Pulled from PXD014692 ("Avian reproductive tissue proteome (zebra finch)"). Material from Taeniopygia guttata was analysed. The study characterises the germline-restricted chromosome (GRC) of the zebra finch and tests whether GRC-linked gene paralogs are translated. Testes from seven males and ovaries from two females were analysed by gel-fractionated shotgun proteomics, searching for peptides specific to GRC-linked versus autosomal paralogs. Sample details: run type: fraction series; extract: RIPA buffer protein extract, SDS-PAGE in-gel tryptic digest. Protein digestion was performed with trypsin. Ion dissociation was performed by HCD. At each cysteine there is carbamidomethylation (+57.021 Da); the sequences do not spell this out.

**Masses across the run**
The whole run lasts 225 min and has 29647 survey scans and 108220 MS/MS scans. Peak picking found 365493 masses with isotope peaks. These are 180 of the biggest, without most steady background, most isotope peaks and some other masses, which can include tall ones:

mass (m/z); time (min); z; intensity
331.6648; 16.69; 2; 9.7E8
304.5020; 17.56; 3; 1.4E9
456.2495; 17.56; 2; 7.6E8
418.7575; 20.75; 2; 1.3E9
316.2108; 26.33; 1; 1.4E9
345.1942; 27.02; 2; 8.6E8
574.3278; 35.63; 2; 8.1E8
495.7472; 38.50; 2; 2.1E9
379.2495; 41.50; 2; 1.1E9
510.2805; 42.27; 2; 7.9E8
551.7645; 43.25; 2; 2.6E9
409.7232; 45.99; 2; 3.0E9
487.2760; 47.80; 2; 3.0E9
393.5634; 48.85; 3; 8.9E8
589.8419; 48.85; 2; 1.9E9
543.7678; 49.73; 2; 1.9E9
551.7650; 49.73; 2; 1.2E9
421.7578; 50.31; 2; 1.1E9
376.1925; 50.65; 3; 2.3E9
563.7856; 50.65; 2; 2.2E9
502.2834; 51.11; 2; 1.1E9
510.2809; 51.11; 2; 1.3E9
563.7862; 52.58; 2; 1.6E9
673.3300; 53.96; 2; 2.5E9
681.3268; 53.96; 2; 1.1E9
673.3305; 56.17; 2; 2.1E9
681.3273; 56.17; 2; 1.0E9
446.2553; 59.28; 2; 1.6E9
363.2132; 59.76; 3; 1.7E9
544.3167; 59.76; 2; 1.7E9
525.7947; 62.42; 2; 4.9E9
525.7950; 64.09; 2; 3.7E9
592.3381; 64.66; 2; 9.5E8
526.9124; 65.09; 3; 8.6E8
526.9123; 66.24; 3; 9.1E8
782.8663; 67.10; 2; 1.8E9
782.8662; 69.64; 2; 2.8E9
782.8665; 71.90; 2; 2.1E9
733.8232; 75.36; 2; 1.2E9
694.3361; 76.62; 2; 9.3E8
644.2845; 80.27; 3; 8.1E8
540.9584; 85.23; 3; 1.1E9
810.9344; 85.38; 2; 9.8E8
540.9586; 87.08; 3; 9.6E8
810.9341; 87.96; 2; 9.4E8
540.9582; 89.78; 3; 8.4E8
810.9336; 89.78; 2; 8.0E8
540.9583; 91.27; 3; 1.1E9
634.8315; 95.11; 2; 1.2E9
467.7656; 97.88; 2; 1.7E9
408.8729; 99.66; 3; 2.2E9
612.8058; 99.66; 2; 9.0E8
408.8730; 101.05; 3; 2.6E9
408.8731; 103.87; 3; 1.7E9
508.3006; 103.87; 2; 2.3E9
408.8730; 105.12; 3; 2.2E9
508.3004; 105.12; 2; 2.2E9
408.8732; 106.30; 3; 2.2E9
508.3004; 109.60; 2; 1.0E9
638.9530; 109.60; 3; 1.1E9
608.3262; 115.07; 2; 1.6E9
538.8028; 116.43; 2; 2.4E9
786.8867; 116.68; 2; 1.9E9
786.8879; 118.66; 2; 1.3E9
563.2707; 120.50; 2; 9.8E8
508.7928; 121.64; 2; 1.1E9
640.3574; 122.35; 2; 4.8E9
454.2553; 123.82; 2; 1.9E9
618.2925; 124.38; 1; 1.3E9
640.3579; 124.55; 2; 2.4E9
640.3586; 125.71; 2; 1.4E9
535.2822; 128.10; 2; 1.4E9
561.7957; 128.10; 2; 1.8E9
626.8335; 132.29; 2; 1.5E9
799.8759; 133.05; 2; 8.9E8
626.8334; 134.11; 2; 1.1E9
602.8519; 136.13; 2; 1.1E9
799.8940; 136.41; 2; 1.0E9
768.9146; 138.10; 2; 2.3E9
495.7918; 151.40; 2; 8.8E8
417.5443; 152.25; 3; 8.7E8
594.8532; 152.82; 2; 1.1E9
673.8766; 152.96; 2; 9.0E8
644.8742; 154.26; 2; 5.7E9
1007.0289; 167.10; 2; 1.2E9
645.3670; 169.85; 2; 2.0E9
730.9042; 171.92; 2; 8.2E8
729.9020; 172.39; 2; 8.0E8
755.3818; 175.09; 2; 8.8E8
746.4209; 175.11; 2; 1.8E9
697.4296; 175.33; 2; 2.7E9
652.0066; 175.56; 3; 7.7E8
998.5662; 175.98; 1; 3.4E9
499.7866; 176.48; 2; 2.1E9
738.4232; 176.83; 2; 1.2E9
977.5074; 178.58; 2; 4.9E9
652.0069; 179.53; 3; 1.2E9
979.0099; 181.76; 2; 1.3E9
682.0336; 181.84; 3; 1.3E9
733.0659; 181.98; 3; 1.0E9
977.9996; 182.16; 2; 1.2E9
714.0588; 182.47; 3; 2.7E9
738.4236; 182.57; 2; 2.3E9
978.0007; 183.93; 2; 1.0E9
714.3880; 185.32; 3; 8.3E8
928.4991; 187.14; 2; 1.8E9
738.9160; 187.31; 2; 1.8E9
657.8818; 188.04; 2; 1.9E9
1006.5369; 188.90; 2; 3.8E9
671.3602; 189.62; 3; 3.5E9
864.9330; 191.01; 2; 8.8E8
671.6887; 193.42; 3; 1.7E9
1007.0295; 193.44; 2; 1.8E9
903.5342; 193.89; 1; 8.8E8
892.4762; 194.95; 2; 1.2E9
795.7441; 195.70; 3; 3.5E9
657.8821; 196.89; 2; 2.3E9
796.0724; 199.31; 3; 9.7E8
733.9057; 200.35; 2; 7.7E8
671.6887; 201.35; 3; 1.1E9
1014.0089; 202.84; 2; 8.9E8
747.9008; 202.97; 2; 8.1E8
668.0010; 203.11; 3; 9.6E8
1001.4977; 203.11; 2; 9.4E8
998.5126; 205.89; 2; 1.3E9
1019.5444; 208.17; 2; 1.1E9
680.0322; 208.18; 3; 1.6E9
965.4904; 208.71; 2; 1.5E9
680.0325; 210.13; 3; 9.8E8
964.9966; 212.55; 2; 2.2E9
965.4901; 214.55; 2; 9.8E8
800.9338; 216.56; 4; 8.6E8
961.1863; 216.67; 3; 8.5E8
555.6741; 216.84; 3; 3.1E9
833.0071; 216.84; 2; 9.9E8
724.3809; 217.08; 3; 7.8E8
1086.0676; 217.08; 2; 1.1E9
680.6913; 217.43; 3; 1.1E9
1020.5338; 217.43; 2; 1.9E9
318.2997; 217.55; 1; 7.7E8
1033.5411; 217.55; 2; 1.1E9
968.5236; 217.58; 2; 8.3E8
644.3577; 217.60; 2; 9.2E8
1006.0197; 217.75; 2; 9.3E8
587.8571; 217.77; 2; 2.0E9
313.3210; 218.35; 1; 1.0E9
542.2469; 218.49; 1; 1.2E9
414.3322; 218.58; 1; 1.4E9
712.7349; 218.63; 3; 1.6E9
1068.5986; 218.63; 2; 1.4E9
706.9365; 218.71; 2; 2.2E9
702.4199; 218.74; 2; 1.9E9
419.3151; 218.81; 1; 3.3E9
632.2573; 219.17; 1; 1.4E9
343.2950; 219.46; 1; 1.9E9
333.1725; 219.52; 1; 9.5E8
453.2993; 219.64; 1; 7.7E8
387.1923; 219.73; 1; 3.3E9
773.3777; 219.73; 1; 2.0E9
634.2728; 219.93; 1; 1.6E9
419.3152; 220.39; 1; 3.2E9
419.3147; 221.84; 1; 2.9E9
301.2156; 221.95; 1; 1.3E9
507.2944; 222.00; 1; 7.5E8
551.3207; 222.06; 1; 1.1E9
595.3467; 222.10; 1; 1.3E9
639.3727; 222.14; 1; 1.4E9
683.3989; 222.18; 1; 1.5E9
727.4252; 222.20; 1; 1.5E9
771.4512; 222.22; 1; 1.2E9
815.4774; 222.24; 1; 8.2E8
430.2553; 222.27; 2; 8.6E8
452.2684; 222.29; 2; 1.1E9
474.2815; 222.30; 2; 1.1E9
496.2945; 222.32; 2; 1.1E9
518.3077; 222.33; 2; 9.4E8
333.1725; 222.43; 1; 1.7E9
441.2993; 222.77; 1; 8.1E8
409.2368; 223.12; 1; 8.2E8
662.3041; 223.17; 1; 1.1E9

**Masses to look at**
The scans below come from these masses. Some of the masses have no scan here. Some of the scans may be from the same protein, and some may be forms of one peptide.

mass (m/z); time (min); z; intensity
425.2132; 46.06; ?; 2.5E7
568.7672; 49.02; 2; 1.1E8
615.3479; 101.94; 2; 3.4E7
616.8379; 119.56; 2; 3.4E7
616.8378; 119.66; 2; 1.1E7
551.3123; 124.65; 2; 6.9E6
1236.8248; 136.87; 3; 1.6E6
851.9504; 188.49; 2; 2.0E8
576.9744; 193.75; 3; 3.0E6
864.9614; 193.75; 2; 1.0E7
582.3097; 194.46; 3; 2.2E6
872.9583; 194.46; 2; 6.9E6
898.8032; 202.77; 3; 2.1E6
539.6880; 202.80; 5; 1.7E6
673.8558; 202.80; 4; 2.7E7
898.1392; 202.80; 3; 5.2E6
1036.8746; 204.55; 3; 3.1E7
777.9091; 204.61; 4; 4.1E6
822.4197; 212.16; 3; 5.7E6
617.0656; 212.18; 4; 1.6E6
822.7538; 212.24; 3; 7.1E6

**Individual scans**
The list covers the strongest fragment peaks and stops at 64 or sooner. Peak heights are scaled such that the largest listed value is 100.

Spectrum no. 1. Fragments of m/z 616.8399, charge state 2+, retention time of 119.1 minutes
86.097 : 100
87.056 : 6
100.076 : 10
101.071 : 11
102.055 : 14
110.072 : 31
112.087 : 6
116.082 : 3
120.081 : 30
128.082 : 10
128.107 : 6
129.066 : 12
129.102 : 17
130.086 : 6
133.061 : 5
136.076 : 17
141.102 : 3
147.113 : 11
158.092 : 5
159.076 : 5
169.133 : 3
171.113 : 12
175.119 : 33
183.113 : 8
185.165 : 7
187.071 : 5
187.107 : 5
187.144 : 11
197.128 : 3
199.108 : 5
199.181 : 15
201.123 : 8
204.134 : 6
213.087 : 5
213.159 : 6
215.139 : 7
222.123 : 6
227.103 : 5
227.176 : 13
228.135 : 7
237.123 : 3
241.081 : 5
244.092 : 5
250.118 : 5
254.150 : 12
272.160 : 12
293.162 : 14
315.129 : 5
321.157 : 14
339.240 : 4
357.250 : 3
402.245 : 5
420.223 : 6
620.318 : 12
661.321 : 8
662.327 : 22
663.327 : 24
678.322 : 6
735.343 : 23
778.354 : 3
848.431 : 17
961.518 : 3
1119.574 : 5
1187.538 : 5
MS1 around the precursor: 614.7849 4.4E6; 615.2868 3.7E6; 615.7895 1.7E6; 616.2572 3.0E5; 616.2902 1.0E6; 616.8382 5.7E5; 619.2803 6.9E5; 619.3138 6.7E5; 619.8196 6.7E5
First choice: IGTLLDSVVCR (99%)
From: EKC/KEOPS complex subunit TPRKB (TPRKB, A0A674GRB6)
Fragment ions: 175.119 [y1] | 620.318 [y5] | 735.343 [y6] | 848.431 [y7] | 961.518 [y8] | 1119.574 [y10] | 171.113 [b2] | 272.160 [b3] | 158.092 [y1-NH3] | 254.150 [b3-H2O] | 86.097 [immonium L/I] | 112.087 [immonium R-NH3]

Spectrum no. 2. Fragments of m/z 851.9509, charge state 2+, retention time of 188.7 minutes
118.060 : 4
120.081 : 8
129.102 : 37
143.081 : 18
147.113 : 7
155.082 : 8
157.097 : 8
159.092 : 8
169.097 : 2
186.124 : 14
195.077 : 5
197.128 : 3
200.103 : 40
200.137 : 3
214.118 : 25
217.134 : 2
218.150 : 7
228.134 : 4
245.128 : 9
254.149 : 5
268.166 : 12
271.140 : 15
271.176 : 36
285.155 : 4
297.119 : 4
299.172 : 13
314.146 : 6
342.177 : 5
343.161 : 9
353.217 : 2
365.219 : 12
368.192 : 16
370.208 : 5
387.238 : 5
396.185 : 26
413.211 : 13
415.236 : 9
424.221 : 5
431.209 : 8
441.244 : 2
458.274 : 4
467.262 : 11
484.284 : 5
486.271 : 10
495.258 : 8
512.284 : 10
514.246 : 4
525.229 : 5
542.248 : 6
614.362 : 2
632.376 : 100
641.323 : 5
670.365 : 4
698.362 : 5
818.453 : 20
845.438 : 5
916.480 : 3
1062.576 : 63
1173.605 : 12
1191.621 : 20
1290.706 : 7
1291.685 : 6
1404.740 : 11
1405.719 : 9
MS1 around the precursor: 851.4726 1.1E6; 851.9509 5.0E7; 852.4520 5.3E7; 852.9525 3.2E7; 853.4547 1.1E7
First choice: AAGVNVEPFWPGLFAK (99%)
From: Large ribosomal subunit protein P1 (RPLP1, H0ZQZ1)
Fragment ions: 147.113 [y1] | 218.150 [y2] | 365.219 [y3] | 632.376 [y6] | 818.453 [y7] | 1062.576 [y9] | 1191.621 [y10] | 1290.706 [y11] | 1404.740 [y12] | 143.081 [b2] | 200.103 [b3] | 299.172 [b4] | 413.211 [b5] | 512.284 [b6] | 641.323 [b7] | 129.102 [y1-H2O] | 1173.605 [y10-H2O] | 396.185 [b5-NH3] | 495.258 [b6-NH3] | 271.176 [a4] | 484.284 [a6] | 155.082 [internal-PG] | 157.097 [internal-GV] | 186.124 [internal-VN-CO] | 214.118 [internal-VN] | 217.134 [internal-PF-CO] | 228.134 [internal-AGV] | 245.128 [internal-PF] | 268.166 [internal-PGL] | 271.140 [internal-GVN] | 342.177 [internal-AGVN] | 343.161 [internal-NVE] | 370.208 [internal-GVNV] | 415.236 [internal-PGLF] | 431.209 [internal-PFW] | 486.271 [internal-PGLFA] | 698.362 [internal-PFWPGL] | 120.081 [immonium F] | 159.092 [immonium W]

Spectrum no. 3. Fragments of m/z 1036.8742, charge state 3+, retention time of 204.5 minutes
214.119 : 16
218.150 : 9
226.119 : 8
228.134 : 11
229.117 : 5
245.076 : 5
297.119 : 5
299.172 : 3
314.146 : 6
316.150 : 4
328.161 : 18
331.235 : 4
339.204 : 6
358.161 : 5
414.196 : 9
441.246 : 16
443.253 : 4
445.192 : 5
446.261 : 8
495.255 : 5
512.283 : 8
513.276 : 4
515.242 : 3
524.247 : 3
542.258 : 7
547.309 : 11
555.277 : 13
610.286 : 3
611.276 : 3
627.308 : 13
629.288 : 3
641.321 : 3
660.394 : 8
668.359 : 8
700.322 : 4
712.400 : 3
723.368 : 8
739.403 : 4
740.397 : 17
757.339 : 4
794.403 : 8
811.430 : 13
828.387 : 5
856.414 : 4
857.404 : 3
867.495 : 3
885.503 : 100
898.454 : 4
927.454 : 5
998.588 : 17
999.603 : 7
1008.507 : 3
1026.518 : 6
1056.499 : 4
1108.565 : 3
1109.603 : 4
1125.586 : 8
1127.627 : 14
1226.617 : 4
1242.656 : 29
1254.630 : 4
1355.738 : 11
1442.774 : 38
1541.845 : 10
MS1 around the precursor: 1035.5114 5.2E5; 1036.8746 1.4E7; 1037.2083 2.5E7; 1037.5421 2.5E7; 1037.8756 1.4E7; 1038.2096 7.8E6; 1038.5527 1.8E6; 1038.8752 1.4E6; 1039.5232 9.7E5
First choice: NVNLADIASQVEGQQVSLDELPQLTDIAK (99%)
From: EKC/KEOPS complex subunit TPRKB (TPRKB, A0A674GRB6)
Fragment ions: 218.150 [y2] | 331.235 [y3] | 446.261 [y4] | 547.309 [y5] | 660.394 [y6] | 885.503 [y8] | 443.253 [y8 2+] | 998.588 [y9] | 1127.627 [y10] | 1242.656 [y11] | 1355.738 [y12] | 1442.774 [y13] | 1541.845 [y14] | 214.119 [b2] | 328.161 [b3] | 441.246 [b4] | 512.283 [b5] | 627.308 [b6] | 740.397 [b7] | 811.430 [b8] | 898.454 [b9] | 1026.518 [b10] | 1125.586 [b11] | 1254.630 [b12] | 867.495 [y8-H2O] | 495.255 [b5-NH3] | 610.286 [b6-NH3] | 723.368 [b7-NH3] | 794.403 [b8-NH3] | 1008.507 [b10-H2O] | 1108.565 [b11-NH3] | 712.400 [a7] | 226.119 [internal-PQ] | 228.134 [internal-NL] | 229.117 [internal-DI] | 245.076 [internal-DE] | 299.172 [internal-NLA] | 314.146 [internal-GQQ] | 316.150 [internal-SLD] | 339.204 [internal-LPQ] | 358.161 [internal-LDE] | 414.196 [internal-NLAD] | 445.192 [internal-SLDE] | 555.277 [internal-PQLTD] | 668.359 [internal-PQLTDI]

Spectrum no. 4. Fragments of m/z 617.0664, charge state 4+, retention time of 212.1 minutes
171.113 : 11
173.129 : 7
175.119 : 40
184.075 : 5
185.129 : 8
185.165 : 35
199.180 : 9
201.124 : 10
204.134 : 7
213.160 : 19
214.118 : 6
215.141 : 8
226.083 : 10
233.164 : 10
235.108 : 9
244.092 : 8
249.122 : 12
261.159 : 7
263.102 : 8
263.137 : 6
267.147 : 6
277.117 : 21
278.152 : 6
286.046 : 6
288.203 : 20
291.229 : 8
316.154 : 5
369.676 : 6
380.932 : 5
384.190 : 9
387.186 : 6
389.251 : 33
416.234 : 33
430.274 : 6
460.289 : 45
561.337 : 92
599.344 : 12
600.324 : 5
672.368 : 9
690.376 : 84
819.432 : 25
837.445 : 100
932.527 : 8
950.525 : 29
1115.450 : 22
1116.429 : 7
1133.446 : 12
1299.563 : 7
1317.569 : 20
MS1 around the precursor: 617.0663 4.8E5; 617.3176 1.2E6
First choice: ENEDDKTVSDLAVVLFETATLR (99%)
From: Endoplasmin (HSP90B1, H0ZLS8)
Fragment ions: 175.119 [y1] | 288.203 [y2] | 389.251 [y3] | 460.289 [y4] | 561.337 [y5] | 690.376 [y6] | 837.445 [y7] | 950.525 [y8] | 244.092 [b2] | 1133.446 [b10] | 1317.569 [b12] | 672.368 [y6-H2O] | 819.432 [y7-H2O] | 932.527 [y8-H2O] | 226.083 [b2-H2O] | 1115.450 [b10-H2O] | 1116.429 [b10-NH3] | 1299.563 [b12-H2O] | 171.113 [internal-AV] | 173.129 [internal-TV-CO] | 185.129 [internal-LA] | 185.165 [internal-VL-CO] | 201.124 [internal-TV] | 213.160 [internal-VL] | 233.164 [internal-LF-CO] | 249.122 [internal-FE-CO] | 261.159 [internal-LF] | 277.117 [internal-FE] | 387.186 [internal-SDLA]

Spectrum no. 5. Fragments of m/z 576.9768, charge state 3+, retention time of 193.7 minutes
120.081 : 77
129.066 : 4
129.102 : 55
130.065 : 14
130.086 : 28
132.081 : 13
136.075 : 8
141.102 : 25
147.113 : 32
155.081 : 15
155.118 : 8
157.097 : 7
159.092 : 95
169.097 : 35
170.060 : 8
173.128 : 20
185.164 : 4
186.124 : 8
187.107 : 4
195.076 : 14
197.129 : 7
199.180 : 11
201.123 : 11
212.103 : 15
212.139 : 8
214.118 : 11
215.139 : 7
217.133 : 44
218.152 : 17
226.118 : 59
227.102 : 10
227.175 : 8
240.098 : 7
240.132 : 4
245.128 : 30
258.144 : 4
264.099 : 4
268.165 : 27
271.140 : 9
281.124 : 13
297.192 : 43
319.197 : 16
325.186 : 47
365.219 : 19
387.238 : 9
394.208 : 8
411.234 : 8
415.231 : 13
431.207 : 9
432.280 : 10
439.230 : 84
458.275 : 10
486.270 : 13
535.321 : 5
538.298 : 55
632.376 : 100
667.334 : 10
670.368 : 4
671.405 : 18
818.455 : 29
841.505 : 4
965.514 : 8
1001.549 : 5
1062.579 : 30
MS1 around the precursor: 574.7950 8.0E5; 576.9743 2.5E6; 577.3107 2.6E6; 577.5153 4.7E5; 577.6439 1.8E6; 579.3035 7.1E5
Compared with scan 2, this peptide measures about 26.02 Da heavier. Recurring here: scan 2's y1, y2, y3, y6, y7 and y9. Moved by the same mass: scan 2's b2 to 169.097, b3 to 226.118, b4 to 325.186, b5 to 439.230, b6 to 538.298.
First choice: [Delta:H(2)C(2)]-AAGVNVEPFWPGLFAK (90%)
From: Large ribosomal subunit protein P1 (RPLP1, H0ZQZ1)
Fragment ions: 147.113 [y1] | 218.152 [y2] | 365.219 [y3] | 535.321 [y5] | 268.165 [y5 2+] | 632.376 [y6] | 818.455 [y7] | 965.514 [y8] | 1062.579 [y9] | 169.097 [b2] | 226.118 [b3] | 325.186 [b4] | 439.230 [b5] | 538.298 [b6] | 667.334 [b7] | 129.102 [y1-H2O] | 130.086 [y1-NH3] | 201.123 [y2-NH3] | 141.102 [a2] | 297.192 [a4] | 411.234 [a5] | 129.066 [internal-AG] | 155.081 [internal-PG] | 157.097 [internal-GV] | 186.124 [internal-VN-CO] | 214.118 [internal-VN] | 217.133 [internal-PF-CO] | 227.102 [internal-EP] | 245.128 [internal-PF] | 271.140 [internal-GVN] | 415.231 [internal-PGLF] | 431.207 [internal-PFW] | 486.270 [internal-PGLFA] | 120.081 [immonium F] | 159.092 [immonium W]

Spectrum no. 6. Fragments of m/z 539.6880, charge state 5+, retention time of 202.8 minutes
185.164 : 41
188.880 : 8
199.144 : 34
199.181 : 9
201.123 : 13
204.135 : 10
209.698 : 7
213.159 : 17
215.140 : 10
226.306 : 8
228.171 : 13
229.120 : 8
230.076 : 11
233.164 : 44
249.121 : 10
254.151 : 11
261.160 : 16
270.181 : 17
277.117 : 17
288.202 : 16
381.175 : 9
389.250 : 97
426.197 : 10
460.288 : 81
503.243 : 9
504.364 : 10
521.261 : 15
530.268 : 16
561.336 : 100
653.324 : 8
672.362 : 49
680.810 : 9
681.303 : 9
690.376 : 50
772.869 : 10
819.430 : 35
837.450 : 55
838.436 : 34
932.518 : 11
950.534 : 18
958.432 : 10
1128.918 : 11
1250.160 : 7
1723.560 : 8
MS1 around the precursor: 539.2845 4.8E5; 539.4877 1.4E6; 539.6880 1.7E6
First choice: VKENEDDKTVSDLAVVLFETATLR as its M+2 isotope (90%)
From: Endoplasmin (HSP90B1, H0ZLS8)
Fragment ions: 288.202 [y2] | 389.250 [y3] | 460.288 [y4] | 561.336 [y5] | 690.376 [y6] | 837.450 [y7] | 950.534 [y8] | 228.171 [b2] | 958.432 [b8] | 680.810 [b12 2+] | 772.869 [b14 2+] | 672.362 [y6-H2O] | 819.430 [y7-H2O] | 932.518 [y8-H2O] | 185.164 [internal-VL-CO] | 199.144 [internal-VV] | 201.123 [internal-TV] | 213.159 [internal-VL] | 215.140 [internal-TL] | 229.120 [internal-DL] | 233.164 [internal-LF-CO] | 249.121 [internal-FE-CO] | 261.160 [internal-LF] | 270.181 [internal-AVV] | 277.117 [internal-FE]

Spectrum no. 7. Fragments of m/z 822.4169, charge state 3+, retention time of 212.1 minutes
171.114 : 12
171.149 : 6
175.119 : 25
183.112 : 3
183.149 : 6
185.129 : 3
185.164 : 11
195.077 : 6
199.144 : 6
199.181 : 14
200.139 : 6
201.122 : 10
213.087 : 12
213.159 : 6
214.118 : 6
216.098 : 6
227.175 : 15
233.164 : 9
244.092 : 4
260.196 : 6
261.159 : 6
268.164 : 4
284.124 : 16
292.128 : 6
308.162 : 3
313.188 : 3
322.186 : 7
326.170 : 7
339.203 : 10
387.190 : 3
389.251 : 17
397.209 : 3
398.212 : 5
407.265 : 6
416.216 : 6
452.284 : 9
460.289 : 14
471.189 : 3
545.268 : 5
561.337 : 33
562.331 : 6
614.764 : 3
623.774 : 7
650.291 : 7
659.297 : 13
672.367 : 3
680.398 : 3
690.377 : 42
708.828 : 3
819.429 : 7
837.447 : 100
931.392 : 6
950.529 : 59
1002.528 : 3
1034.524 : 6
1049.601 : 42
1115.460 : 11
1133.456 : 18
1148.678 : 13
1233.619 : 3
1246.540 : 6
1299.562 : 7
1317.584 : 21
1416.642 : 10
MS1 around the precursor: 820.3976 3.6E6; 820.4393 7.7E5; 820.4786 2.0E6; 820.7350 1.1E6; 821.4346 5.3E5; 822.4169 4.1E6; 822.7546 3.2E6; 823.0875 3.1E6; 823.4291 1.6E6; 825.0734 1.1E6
The same neutral mass as scan 4, at another charge and at about the same time. The peaks in common include scan 4's b12, y1, y3, y4, y5, y6, y7 and y8.
First choice: ENEDDKTVSDLAVVLFETATLR (99%)
From: Endoplasmin (HSP90B1, H0ZLS8)
Fragment ions: 175.119 [y1] | 389.251 [y3] | 460.289 [y4] | 561.337 [y5] | 690.377 [y6] | 837.447 [y7] | 950.529 [y8] | 1049.601 [y9] | 1148.678 [y10] | 244.092 [b2] | 931.392 [b8] | 1133.456 [b10] | 1246.540 [b11] | 623.774 [b11 2+] | 1317.584 [b12] | 659.297 [b12 2+] | 1416.642 [b13] | 708.828 [b13 2+] | 672.367 [y6-H2O] | 819.429 [y7-H2O] | 1115.460 [b10-H2O] | 614.764 [b11-H2O 2+] | 1299.562 [b12-H2O] | 650.291 [b12-H2O 2+] | 216.098 [a2] | 171.114 [internal-AV] | 171.149 [internal-VV-CO] | 183.112 [internal-TV-H2O] | 185.129 [internal-LA] | 185.164 [internal-VL-CO] | 199.144 [internal-VV] | 201.122 [internal-TV] | 213.159 [internal-VL] | 233.164 [internal-LF-CO] | 261.159 [internal-LF] | 387.190 [internal-SDLA]

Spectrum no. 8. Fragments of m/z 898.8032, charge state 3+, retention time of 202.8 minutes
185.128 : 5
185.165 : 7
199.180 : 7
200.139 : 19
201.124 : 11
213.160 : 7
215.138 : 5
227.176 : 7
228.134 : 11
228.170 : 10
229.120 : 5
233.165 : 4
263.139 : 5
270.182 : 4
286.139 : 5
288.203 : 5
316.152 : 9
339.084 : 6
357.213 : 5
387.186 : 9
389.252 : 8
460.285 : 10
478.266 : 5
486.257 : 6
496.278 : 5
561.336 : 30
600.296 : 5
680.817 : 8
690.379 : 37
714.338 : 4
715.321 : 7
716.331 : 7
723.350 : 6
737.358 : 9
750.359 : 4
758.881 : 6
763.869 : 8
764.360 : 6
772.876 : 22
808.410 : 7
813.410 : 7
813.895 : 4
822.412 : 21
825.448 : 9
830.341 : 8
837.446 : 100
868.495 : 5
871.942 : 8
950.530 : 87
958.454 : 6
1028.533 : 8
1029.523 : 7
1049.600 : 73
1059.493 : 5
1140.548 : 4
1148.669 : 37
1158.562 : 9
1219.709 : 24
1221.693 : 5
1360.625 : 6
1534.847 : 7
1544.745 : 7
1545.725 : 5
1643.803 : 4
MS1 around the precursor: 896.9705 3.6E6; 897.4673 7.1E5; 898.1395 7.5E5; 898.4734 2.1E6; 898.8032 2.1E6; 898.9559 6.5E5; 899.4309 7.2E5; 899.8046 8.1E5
First choice: VKENEDDKTVSDLAVVLFETATLR as its M+2 isotope (99%)
From: Endoplasmin (HSP90B1, H0ZLS8)
Fragment ions: 288.203 [y2] | 389.252 [y3] | 460.285 [y4] | 561.336 [y5] | 690.379 [y6] | 837.446 [y7] | 950.530 [y8] | 1049.600 [y9] | 1148.669 [y10] | 1219.709 [y11] | 1534.847 [y14] | 228.170 [b2] | 357.213 [b3] | 600.296 [b5] | 715.321 [b6] | 830.341 [b7] | 958.454 [b8] | 1059.493 [b9] | 1158.562 [b10] | 1360.625 [b12] | 680.817 [b12 2+] | 737.358 [b13 2+] | 1544.745 [b14] | 772.876 [b14 2+] | 1643.803 [b15] | 822.412 [b15 2+] | 871.942 [b16 2+] | 1140.548 [b10-H2O] | 763.869 [b14-H2O 2+] | 764.360 [b14-NH3 2+] | 813.410 [b15-H2O 2+] | 813.895 [b15-NH3 2+] | 185.128 [internal-LA] | 185.165 [internal-VL-CO] | 201.124 [internal-TV] | 213.160 [internal-VL] | 215.138 [internal-TL] | 229.120 [internal-DL] | 270.182 [internal-AVV] | 316.152 [internal-SDL] | 387.186 [internal-SDLA] | 716.331 [b6 13C]

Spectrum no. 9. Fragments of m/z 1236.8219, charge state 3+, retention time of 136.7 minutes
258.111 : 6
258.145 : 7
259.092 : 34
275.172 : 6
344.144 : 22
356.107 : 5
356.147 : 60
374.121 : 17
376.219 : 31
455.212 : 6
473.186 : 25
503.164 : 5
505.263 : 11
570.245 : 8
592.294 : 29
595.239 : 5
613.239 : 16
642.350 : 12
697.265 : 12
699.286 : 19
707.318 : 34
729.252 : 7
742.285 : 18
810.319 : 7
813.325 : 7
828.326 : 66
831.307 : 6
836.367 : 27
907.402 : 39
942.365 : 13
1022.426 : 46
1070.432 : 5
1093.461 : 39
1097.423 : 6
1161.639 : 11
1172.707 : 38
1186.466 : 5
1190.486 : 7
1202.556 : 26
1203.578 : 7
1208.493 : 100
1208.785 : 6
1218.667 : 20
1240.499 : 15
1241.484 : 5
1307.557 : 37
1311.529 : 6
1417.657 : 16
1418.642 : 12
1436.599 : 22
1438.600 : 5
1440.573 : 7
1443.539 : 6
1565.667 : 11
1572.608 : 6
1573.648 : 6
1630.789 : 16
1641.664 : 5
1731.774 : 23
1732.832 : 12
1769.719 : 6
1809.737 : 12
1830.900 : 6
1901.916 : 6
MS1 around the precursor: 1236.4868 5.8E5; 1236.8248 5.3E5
First choice: VDEEPEEPEDAAEEAEQDEEEVDADAEDSETQK as its M+2 isotope (90%) / VDEEPEEPEDAAEEAEQ[Deamidated]DEEEVDADAEDSETQK as its M+1 isotope (5%)
The extra dalton could be deamidation or an isotope peak.
From: Endoplasmin (HSP90B1, H0ZLS8)
Fragment ions for the first candidate: 275.172 [y2] | 376.219 [y3] | 505.263 [y4] | 592.294 [y5] | 707.318 [y6] | 836.367 [y7] | 907.402 [y8] | 1022.426 [y9] | 1093.461 [y10] | 1208.493 [y11] | 1307.557 [y12] | 1436.599 [y13] | 1565.667 [y14] | 1809.737 [y16] | 344.144 [b3] | 473.186 [b4] | 570.245 [b5] | 699.286 [b6] | 828.326 [b7] | 1240.499 [b11] | 1311.529 [b12] | 1440.573 [b13] | 1769.719 [b16] | 258.145 [y2-NH3] | 1190.486 [y11-H2O] | 810.319 [b7-H2O] | 258.111 [internal-EQ] | 259.092 [internal-EE] | 356.107 [internal-DEE-H2O] | 356.147 [internal-EEP] | 374.121 [internal-DEE] | 503.164 [internal-DEEE] | 697.265 [internal-PEEPED]

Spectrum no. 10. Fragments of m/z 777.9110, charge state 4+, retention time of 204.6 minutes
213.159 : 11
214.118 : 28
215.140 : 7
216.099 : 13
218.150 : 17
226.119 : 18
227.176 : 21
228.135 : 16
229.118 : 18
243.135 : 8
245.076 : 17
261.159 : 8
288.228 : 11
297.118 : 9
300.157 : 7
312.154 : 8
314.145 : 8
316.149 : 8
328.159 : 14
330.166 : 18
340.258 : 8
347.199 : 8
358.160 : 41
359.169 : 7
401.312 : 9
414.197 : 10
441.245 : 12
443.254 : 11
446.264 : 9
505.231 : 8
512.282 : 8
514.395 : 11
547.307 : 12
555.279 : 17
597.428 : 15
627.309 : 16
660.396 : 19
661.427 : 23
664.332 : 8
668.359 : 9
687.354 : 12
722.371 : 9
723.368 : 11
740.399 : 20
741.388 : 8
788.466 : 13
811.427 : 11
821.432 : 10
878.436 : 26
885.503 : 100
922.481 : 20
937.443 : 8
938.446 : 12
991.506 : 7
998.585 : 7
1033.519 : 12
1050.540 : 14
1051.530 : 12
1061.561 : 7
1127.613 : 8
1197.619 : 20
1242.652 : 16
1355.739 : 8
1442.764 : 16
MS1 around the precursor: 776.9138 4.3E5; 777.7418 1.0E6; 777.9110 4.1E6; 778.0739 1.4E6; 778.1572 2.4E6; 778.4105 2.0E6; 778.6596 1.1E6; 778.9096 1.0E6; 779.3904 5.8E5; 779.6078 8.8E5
Same neutral mass as scan 3, at another charge and at about the same time. Recurring here: that scan's y6, y8, y8 2+, y9, y10, y11, y12 and y13.
First choice: NVNLADIASQVEGQQVSLDELPQLTDIAK (99%)
From: EKC/KEOPS complex subunit TPRKB (TPRKB, A0A674GRB6)
Fragment ions: 218.150 [y2] | 446.264 [y4] | 547.307 [y5] | 660.396 [y6] | 885.503 [y8] | 443.254 [y8 2+] | 998.585 [y9] | 1127.613 [y10] | 1242.652 [y11] | 1355.739 [y12] | 1442.764 [y13] | 214.118 [b2] | 328.159 [b3] | 441.245 [b4] | 512.282 [b5] | 627.309 [b6] | 740.399 [b7] | 811.427 [b8] | 1033.519 [y19-NH3 2+] | 722.371 [b7-H2O] | 723.368 [b7-NH3] | 215.140 [internal-LT] | 216.099 [internal-SQ] | 226.119 [internal-PQ] | 228.135 [internal-NL] | 229.118 [internal-DI] | 243.135 [internal-EL] | 245.076 [internal-DE] | 300.157 [internal-LAD] | 312.154 [internal-LTD-H2O] | 314.145 [internal-GQQ] | 316.149 [internal-SLD] | 330.166 [internal-LTD] | 358.160 [internal-LDE] | 414.197 [internal-NLAD] | 555.279 [internal-PQLTD] | 668.359 [internal-PQLTDI]

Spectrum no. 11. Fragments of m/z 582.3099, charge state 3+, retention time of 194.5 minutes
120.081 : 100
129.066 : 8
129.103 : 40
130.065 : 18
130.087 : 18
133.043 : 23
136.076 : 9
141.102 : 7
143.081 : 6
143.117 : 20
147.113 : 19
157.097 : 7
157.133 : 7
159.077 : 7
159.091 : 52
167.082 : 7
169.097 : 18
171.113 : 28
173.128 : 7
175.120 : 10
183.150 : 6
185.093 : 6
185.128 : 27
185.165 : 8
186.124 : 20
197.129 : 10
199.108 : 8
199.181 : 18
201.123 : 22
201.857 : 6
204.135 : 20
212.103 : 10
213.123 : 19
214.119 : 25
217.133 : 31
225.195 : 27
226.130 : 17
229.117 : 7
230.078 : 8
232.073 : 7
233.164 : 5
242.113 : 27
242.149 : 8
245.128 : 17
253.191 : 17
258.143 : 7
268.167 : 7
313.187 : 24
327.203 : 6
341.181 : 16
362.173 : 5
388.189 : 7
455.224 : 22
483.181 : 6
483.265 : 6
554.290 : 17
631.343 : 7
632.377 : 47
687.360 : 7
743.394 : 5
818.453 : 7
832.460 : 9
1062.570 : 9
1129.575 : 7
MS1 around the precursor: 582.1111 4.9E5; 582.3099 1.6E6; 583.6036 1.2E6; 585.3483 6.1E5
Against scan 2, this peptide measures about 42.02 Da heavier. Recurring here: scan 2's y1, y6, y7 and y9. Moved by the same mass: that scan's b5 to 455.224.
First choice: [Acetyl]-AAGVNVEPFWPGLFAK (90%)
From: Large ribosomal subunit protein P1 (RPLP1, H0ZQZ1)
Fragment ions: 147.113 [y1] | 268.167 [y5 2+] | 632.377 [y6] | 818.453 [y7] | 483.265 [y8 2+] | 1062.570 [y9] | 185.093 [b2] | 242.113 [b3] | 341.181 [b4] | 455.224 [b5] | 554.290 [b6] | 129.103 [y1-H2O] | 130.087 [y1-NH3] | 201.123 [y2-NH3] | 743.394 [y13-H2O 2+] | 167.082 [b2-H2O] | 157.097 [a2] | 214.119 [a3] | 313.187 [a4] | 129.066 [internal-AG] | 143.117 [internal-GL-CO] | 171.113 [internal-GL] | 217.133 [internal-PF-CO] | 229.117 [internal-VE] | 245.128 [internal-PF] | 120.081 [immonium F] | 159.091 [immonium W]

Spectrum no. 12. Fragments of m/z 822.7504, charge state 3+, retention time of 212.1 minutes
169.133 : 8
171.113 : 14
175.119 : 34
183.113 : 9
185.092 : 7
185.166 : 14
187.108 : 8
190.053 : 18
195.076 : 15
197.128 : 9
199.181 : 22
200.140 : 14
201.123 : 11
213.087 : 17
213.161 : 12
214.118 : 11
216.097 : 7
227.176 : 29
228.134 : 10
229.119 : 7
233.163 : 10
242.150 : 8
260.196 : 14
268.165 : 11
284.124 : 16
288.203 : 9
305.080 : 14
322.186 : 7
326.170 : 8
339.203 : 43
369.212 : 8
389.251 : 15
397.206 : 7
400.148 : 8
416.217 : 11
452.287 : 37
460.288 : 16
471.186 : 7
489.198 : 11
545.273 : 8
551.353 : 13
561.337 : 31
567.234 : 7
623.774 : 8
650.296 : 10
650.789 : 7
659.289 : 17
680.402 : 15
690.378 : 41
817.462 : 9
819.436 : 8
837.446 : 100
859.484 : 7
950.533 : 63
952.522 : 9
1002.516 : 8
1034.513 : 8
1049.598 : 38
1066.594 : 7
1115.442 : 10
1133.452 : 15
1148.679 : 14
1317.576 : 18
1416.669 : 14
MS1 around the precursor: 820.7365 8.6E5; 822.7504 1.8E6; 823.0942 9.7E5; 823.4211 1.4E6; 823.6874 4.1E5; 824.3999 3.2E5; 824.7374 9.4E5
First choice: ENEDDKTVSDLAVVLFETATLR as its M+1 isotope (99%)
From: Endoplasmin (HSP90B1, H0ZLS8)
Fragment ions: 175.119 [y1] | 288.203 [y2] | 389.251 [y3] | 460.288 [y4] | 561.337 [y5] | 690.378 [y6] | 837.446 [y7] | 950.533 [y8] | 1049.598 [y9] | 1148.679 [y10] | 817.462 [y15 2+] | 1133.452 [b10] | 567.234 [b10 2+] | 623.774 [b11 2+] | 1317.576 [b12] | 659.289 [b12 2+] | 819.436 [y7-H2O] | 1115.442 [b10-H2O] | 650.296 [b12-H2O 2+] | 216.097 [a2] | 171.113 [internal-AV] | 183.113 [internal-TV-H2O] | 185.166 [internal-VL-CO] | 187.108 [internal-VS] | 201.123 [internal-TV] | 213.161 [internal-VL] | 229.119 [internal-DL]

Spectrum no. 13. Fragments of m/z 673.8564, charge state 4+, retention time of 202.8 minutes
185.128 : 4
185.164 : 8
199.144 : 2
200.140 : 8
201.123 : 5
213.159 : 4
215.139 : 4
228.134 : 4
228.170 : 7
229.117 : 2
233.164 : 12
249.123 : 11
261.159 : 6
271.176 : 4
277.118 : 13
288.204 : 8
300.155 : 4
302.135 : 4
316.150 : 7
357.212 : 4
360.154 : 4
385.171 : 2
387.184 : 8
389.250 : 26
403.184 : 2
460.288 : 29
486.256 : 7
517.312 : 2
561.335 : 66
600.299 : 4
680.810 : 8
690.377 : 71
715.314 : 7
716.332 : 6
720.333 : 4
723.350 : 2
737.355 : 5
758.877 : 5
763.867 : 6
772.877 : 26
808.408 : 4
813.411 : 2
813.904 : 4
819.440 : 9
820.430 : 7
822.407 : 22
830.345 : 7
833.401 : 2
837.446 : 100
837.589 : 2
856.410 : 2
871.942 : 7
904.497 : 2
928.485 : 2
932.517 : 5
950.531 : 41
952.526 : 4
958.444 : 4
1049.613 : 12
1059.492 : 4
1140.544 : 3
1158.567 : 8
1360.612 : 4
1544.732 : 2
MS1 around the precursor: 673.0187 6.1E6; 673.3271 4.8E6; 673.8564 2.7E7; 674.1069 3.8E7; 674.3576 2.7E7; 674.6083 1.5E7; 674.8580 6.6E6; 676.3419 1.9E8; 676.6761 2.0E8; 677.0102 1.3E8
Relative to scan 4, this peptide measures about 227.16 Da heavier. Recurring here: that scan's y2, y3, y4, y5, y6, y7 and y8. Moved by the same mass: that scan's b10 to 1360.612 (b12 here), b12 to 1544.732 (b14 here).
First choice: VKENEDDKTVSDLAVVLFETATLR (99%)
From: Endoplasmin (HSP90B1, H0ZLS8)
Fragment ions: 288.204 [y2] | 389.250 [y3] | 460.288 [y4] | 561.335 [y5] | 690.377 [y6] | 837.446 [y7] | 950.531 [y8] | 228.170 [b2] | 357.212 [b3] | 600.299 [b5] | 830.345 [b7] | 958.444 [b8] | 1059.492 [b9] | 1158.567 [b10] | 1360.612 [b12] | 680.810 [b12 2+] | 737.355 [b13 2+] | 1544.732 [b14] | 772.877 [b14 2+] | 822.407 [b15 2+] | 871.942 [b16 2+] | 928.485 [b17 2+] | 271.176 [y2-NH3] | 819.440 [y7-H2O] | 820.430 [y7-NH3] | 932.517 [y8-H2O] | 1140.544 [b10-H2O] | 763.867 [b14-H2O 2+] | 813.411 [b15-H2O 2+] | 813.904 [b15-NH3 2+] | 185.128 [internal-LA] | 185.164 [internal-VL-CO] | 199.144 [internal-VV] | 201.123 [internal-TV] | 213.159 [internal-VL] | 215.139 [internal-TL] | 229.117 [internal-DL] | 233.164 [internal-LF-CO] | 249.123 [internal-FE-CO] | 261.159 [internal-LF] | 277.118 [internal-FE] | 300.155 [internal-DLA] | 302.135 [internal-VSD] | 316.150 [internal-SDL] | 387.184 [internal-SDLA] | 403.184 [internal-TVSD]

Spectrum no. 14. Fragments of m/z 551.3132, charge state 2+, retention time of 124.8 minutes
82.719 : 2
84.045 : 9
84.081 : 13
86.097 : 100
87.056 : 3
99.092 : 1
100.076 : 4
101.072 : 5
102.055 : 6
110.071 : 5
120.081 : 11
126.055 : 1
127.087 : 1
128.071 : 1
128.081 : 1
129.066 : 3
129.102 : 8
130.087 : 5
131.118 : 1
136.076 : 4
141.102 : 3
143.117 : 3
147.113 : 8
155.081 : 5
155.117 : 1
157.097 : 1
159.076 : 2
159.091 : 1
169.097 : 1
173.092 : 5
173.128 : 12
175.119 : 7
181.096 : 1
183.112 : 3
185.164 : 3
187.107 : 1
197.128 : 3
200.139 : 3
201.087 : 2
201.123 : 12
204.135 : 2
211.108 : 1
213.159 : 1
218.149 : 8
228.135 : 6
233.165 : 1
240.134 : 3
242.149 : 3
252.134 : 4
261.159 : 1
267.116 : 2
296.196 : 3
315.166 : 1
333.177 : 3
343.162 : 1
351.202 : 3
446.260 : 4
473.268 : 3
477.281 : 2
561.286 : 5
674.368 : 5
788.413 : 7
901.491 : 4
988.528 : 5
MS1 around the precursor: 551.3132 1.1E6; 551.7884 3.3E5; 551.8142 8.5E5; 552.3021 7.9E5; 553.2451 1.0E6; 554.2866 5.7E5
First choice: LSLNIDLDAK (99%)
From: Endoplasmin (HSP90B1, H0ZLS8)
Fragment ions: 147.113 [y1] | 218.149 [y2] | 333.177 [y3] | 446.260 [y4] | 561.286 [y5] | 674.368 [y6] | 788.413 [y7] | 901.491 [y8] | 988.528 [y9] | 201.123 [b2] | 129.102 [y1-H2O] | 130.087 [y1-NH3] | 200.139 [y2-H2O] | 315.166 [y3-H2O] | 183.112 [b2-H2O] | 296.196 [b3-H2O] | 173.128 [a2] | 228.135 [internal-LN] | 343.162 [internal-NID] | 84.081 [immonium K-NH3] | 86.097 [immonium L/I] | 87.056 [immonium N]

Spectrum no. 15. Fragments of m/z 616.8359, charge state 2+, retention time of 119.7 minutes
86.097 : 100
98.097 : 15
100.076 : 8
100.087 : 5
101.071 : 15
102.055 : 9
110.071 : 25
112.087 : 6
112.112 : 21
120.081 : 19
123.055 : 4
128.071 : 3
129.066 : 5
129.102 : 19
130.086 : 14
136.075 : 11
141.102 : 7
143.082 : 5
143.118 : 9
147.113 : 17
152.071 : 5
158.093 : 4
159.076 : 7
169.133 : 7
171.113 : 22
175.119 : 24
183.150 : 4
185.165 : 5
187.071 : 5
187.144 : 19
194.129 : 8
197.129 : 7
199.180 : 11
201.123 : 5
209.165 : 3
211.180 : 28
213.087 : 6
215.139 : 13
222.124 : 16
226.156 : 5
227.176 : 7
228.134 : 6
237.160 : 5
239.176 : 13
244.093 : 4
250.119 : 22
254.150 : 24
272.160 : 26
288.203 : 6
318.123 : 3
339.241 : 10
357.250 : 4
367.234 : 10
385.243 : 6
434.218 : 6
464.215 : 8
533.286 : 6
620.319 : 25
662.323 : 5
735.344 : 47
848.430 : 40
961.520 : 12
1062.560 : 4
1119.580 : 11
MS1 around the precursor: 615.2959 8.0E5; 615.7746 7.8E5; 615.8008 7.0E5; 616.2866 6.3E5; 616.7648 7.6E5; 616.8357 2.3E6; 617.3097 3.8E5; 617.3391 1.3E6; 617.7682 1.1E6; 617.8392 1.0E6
Same precursor as scan 1. The peaks in common include scan 1's b2, b3, y1, y5, y6, y7, y8 and y10.
First choice: IGTLLDSVVCR (99%)
From: EKC/KEOPS complex subunit TPRKB (TPRKB, A0A674GRB6)
Fragment ions: 175.119 [y1] | 434.218 [y3] | 533.286 [y4] | 620.319 [y5] | 735.344 [y6] | 848.430 [y7] | 961.520 [y8] | 1062.560 [y9] | 1119.580 [y10] | 171.113 [b2] | 272.160 [b3] | 385.243 [b4] | 158.093 [y1-NH3] | 318.123 [y2-NH3] | 254.150 [b3-H2O] | 367.234 [b4-H2O] | 143.118 [a2] | 357.250 [a4] | 159.076 [internal-GT] | 187.144 [internal-TL-CO] | 197.129 [internal-TL-H2O] | 199.180 [internal-LL-CO] | 215.139 [internal-TL] | 227.176 [internal-LL] | 86.097 [immonium L/I] | 112.087 [immonium R-NH3]

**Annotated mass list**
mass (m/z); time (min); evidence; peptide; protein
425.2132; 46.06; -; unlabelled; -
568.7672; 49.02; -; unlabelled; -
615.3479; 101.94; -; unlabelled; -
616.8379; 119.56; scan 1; IGTLLDSVVCR; TPRKB
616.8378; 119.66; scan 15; IGTLLDSVVCR; TPRKB
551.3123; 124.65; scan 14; LSLNIDLDAK; HSP90B1
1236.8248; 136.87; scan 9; VDEEPEEPEDAAEEAEQDEEEVDADAEDSETQK as its M+2 isotope; HSP90B1
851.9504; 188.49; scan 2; AAGVNVEPFWPGLFAK; RPLP1
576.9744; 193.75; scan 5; [Delta:H(2)C(2)]-AAGVNVEPFWPGLFAK; RPLP1
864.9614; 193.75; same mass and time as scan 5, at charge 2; [Delta:H(2)C(2)]-AAGVNVEPFWPGLFAK; RPLP1
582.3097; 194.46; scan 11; [Acetyl]-AAGVNVEPFWPGLFAK; RPLP1
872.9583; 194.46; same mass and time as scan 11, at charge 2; [Acetyl]-AAGVNVEPFWPGLFAK; RPLP1
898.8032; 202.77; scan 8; VKENEDDKTVSDLAVVLFETATLR as its M+2 isotope; HSP90B1
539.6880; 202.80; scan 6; VKENEDDKTVSDLAVVLFETATLR as its M+2 isotope; HSP90B1
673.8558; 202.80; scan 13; VKENEDDKTVSDLAVVLFETATLR; HSP90B1
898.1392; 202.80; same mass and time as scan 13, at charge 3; VKENEDDKTVSDLAVVLFETATLR; HSP90B1
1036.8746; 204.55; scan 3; NVNLADIASQVEGQQVSLDELPQLTDIAK; TPRKB
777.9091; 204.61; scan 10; NVNLADIASQVEGQQVSLDELPQLTDIAK; TPRKB
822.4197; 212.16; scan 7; ENEDDKTVSDLAVVLFETATLR; HSP90B1
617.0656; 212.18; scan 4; ENEDDKTVSDLAVVLFETATLR; HSP90B1
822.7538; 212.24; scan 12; ENEDDKTVSDLAVVLFETATLR as its M+1 isotope; HSP90B1

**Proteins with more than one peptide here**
- Scans 1, 3, 10 and 15: 2 peptides of EKC/KEOPS complex subunit TPRKB (TPRKB, A0A674GRB6). These scans cover residues 180-208 and 222-232 of its 239 residues.
- Scans 4, 6, 7, 8, 9, 12, 13 and 14: 4 peptides of Endoplasmin (HSP90B1, H0ZLS8). These scans cover residues 699-722 and 743-785 of its 794 residues.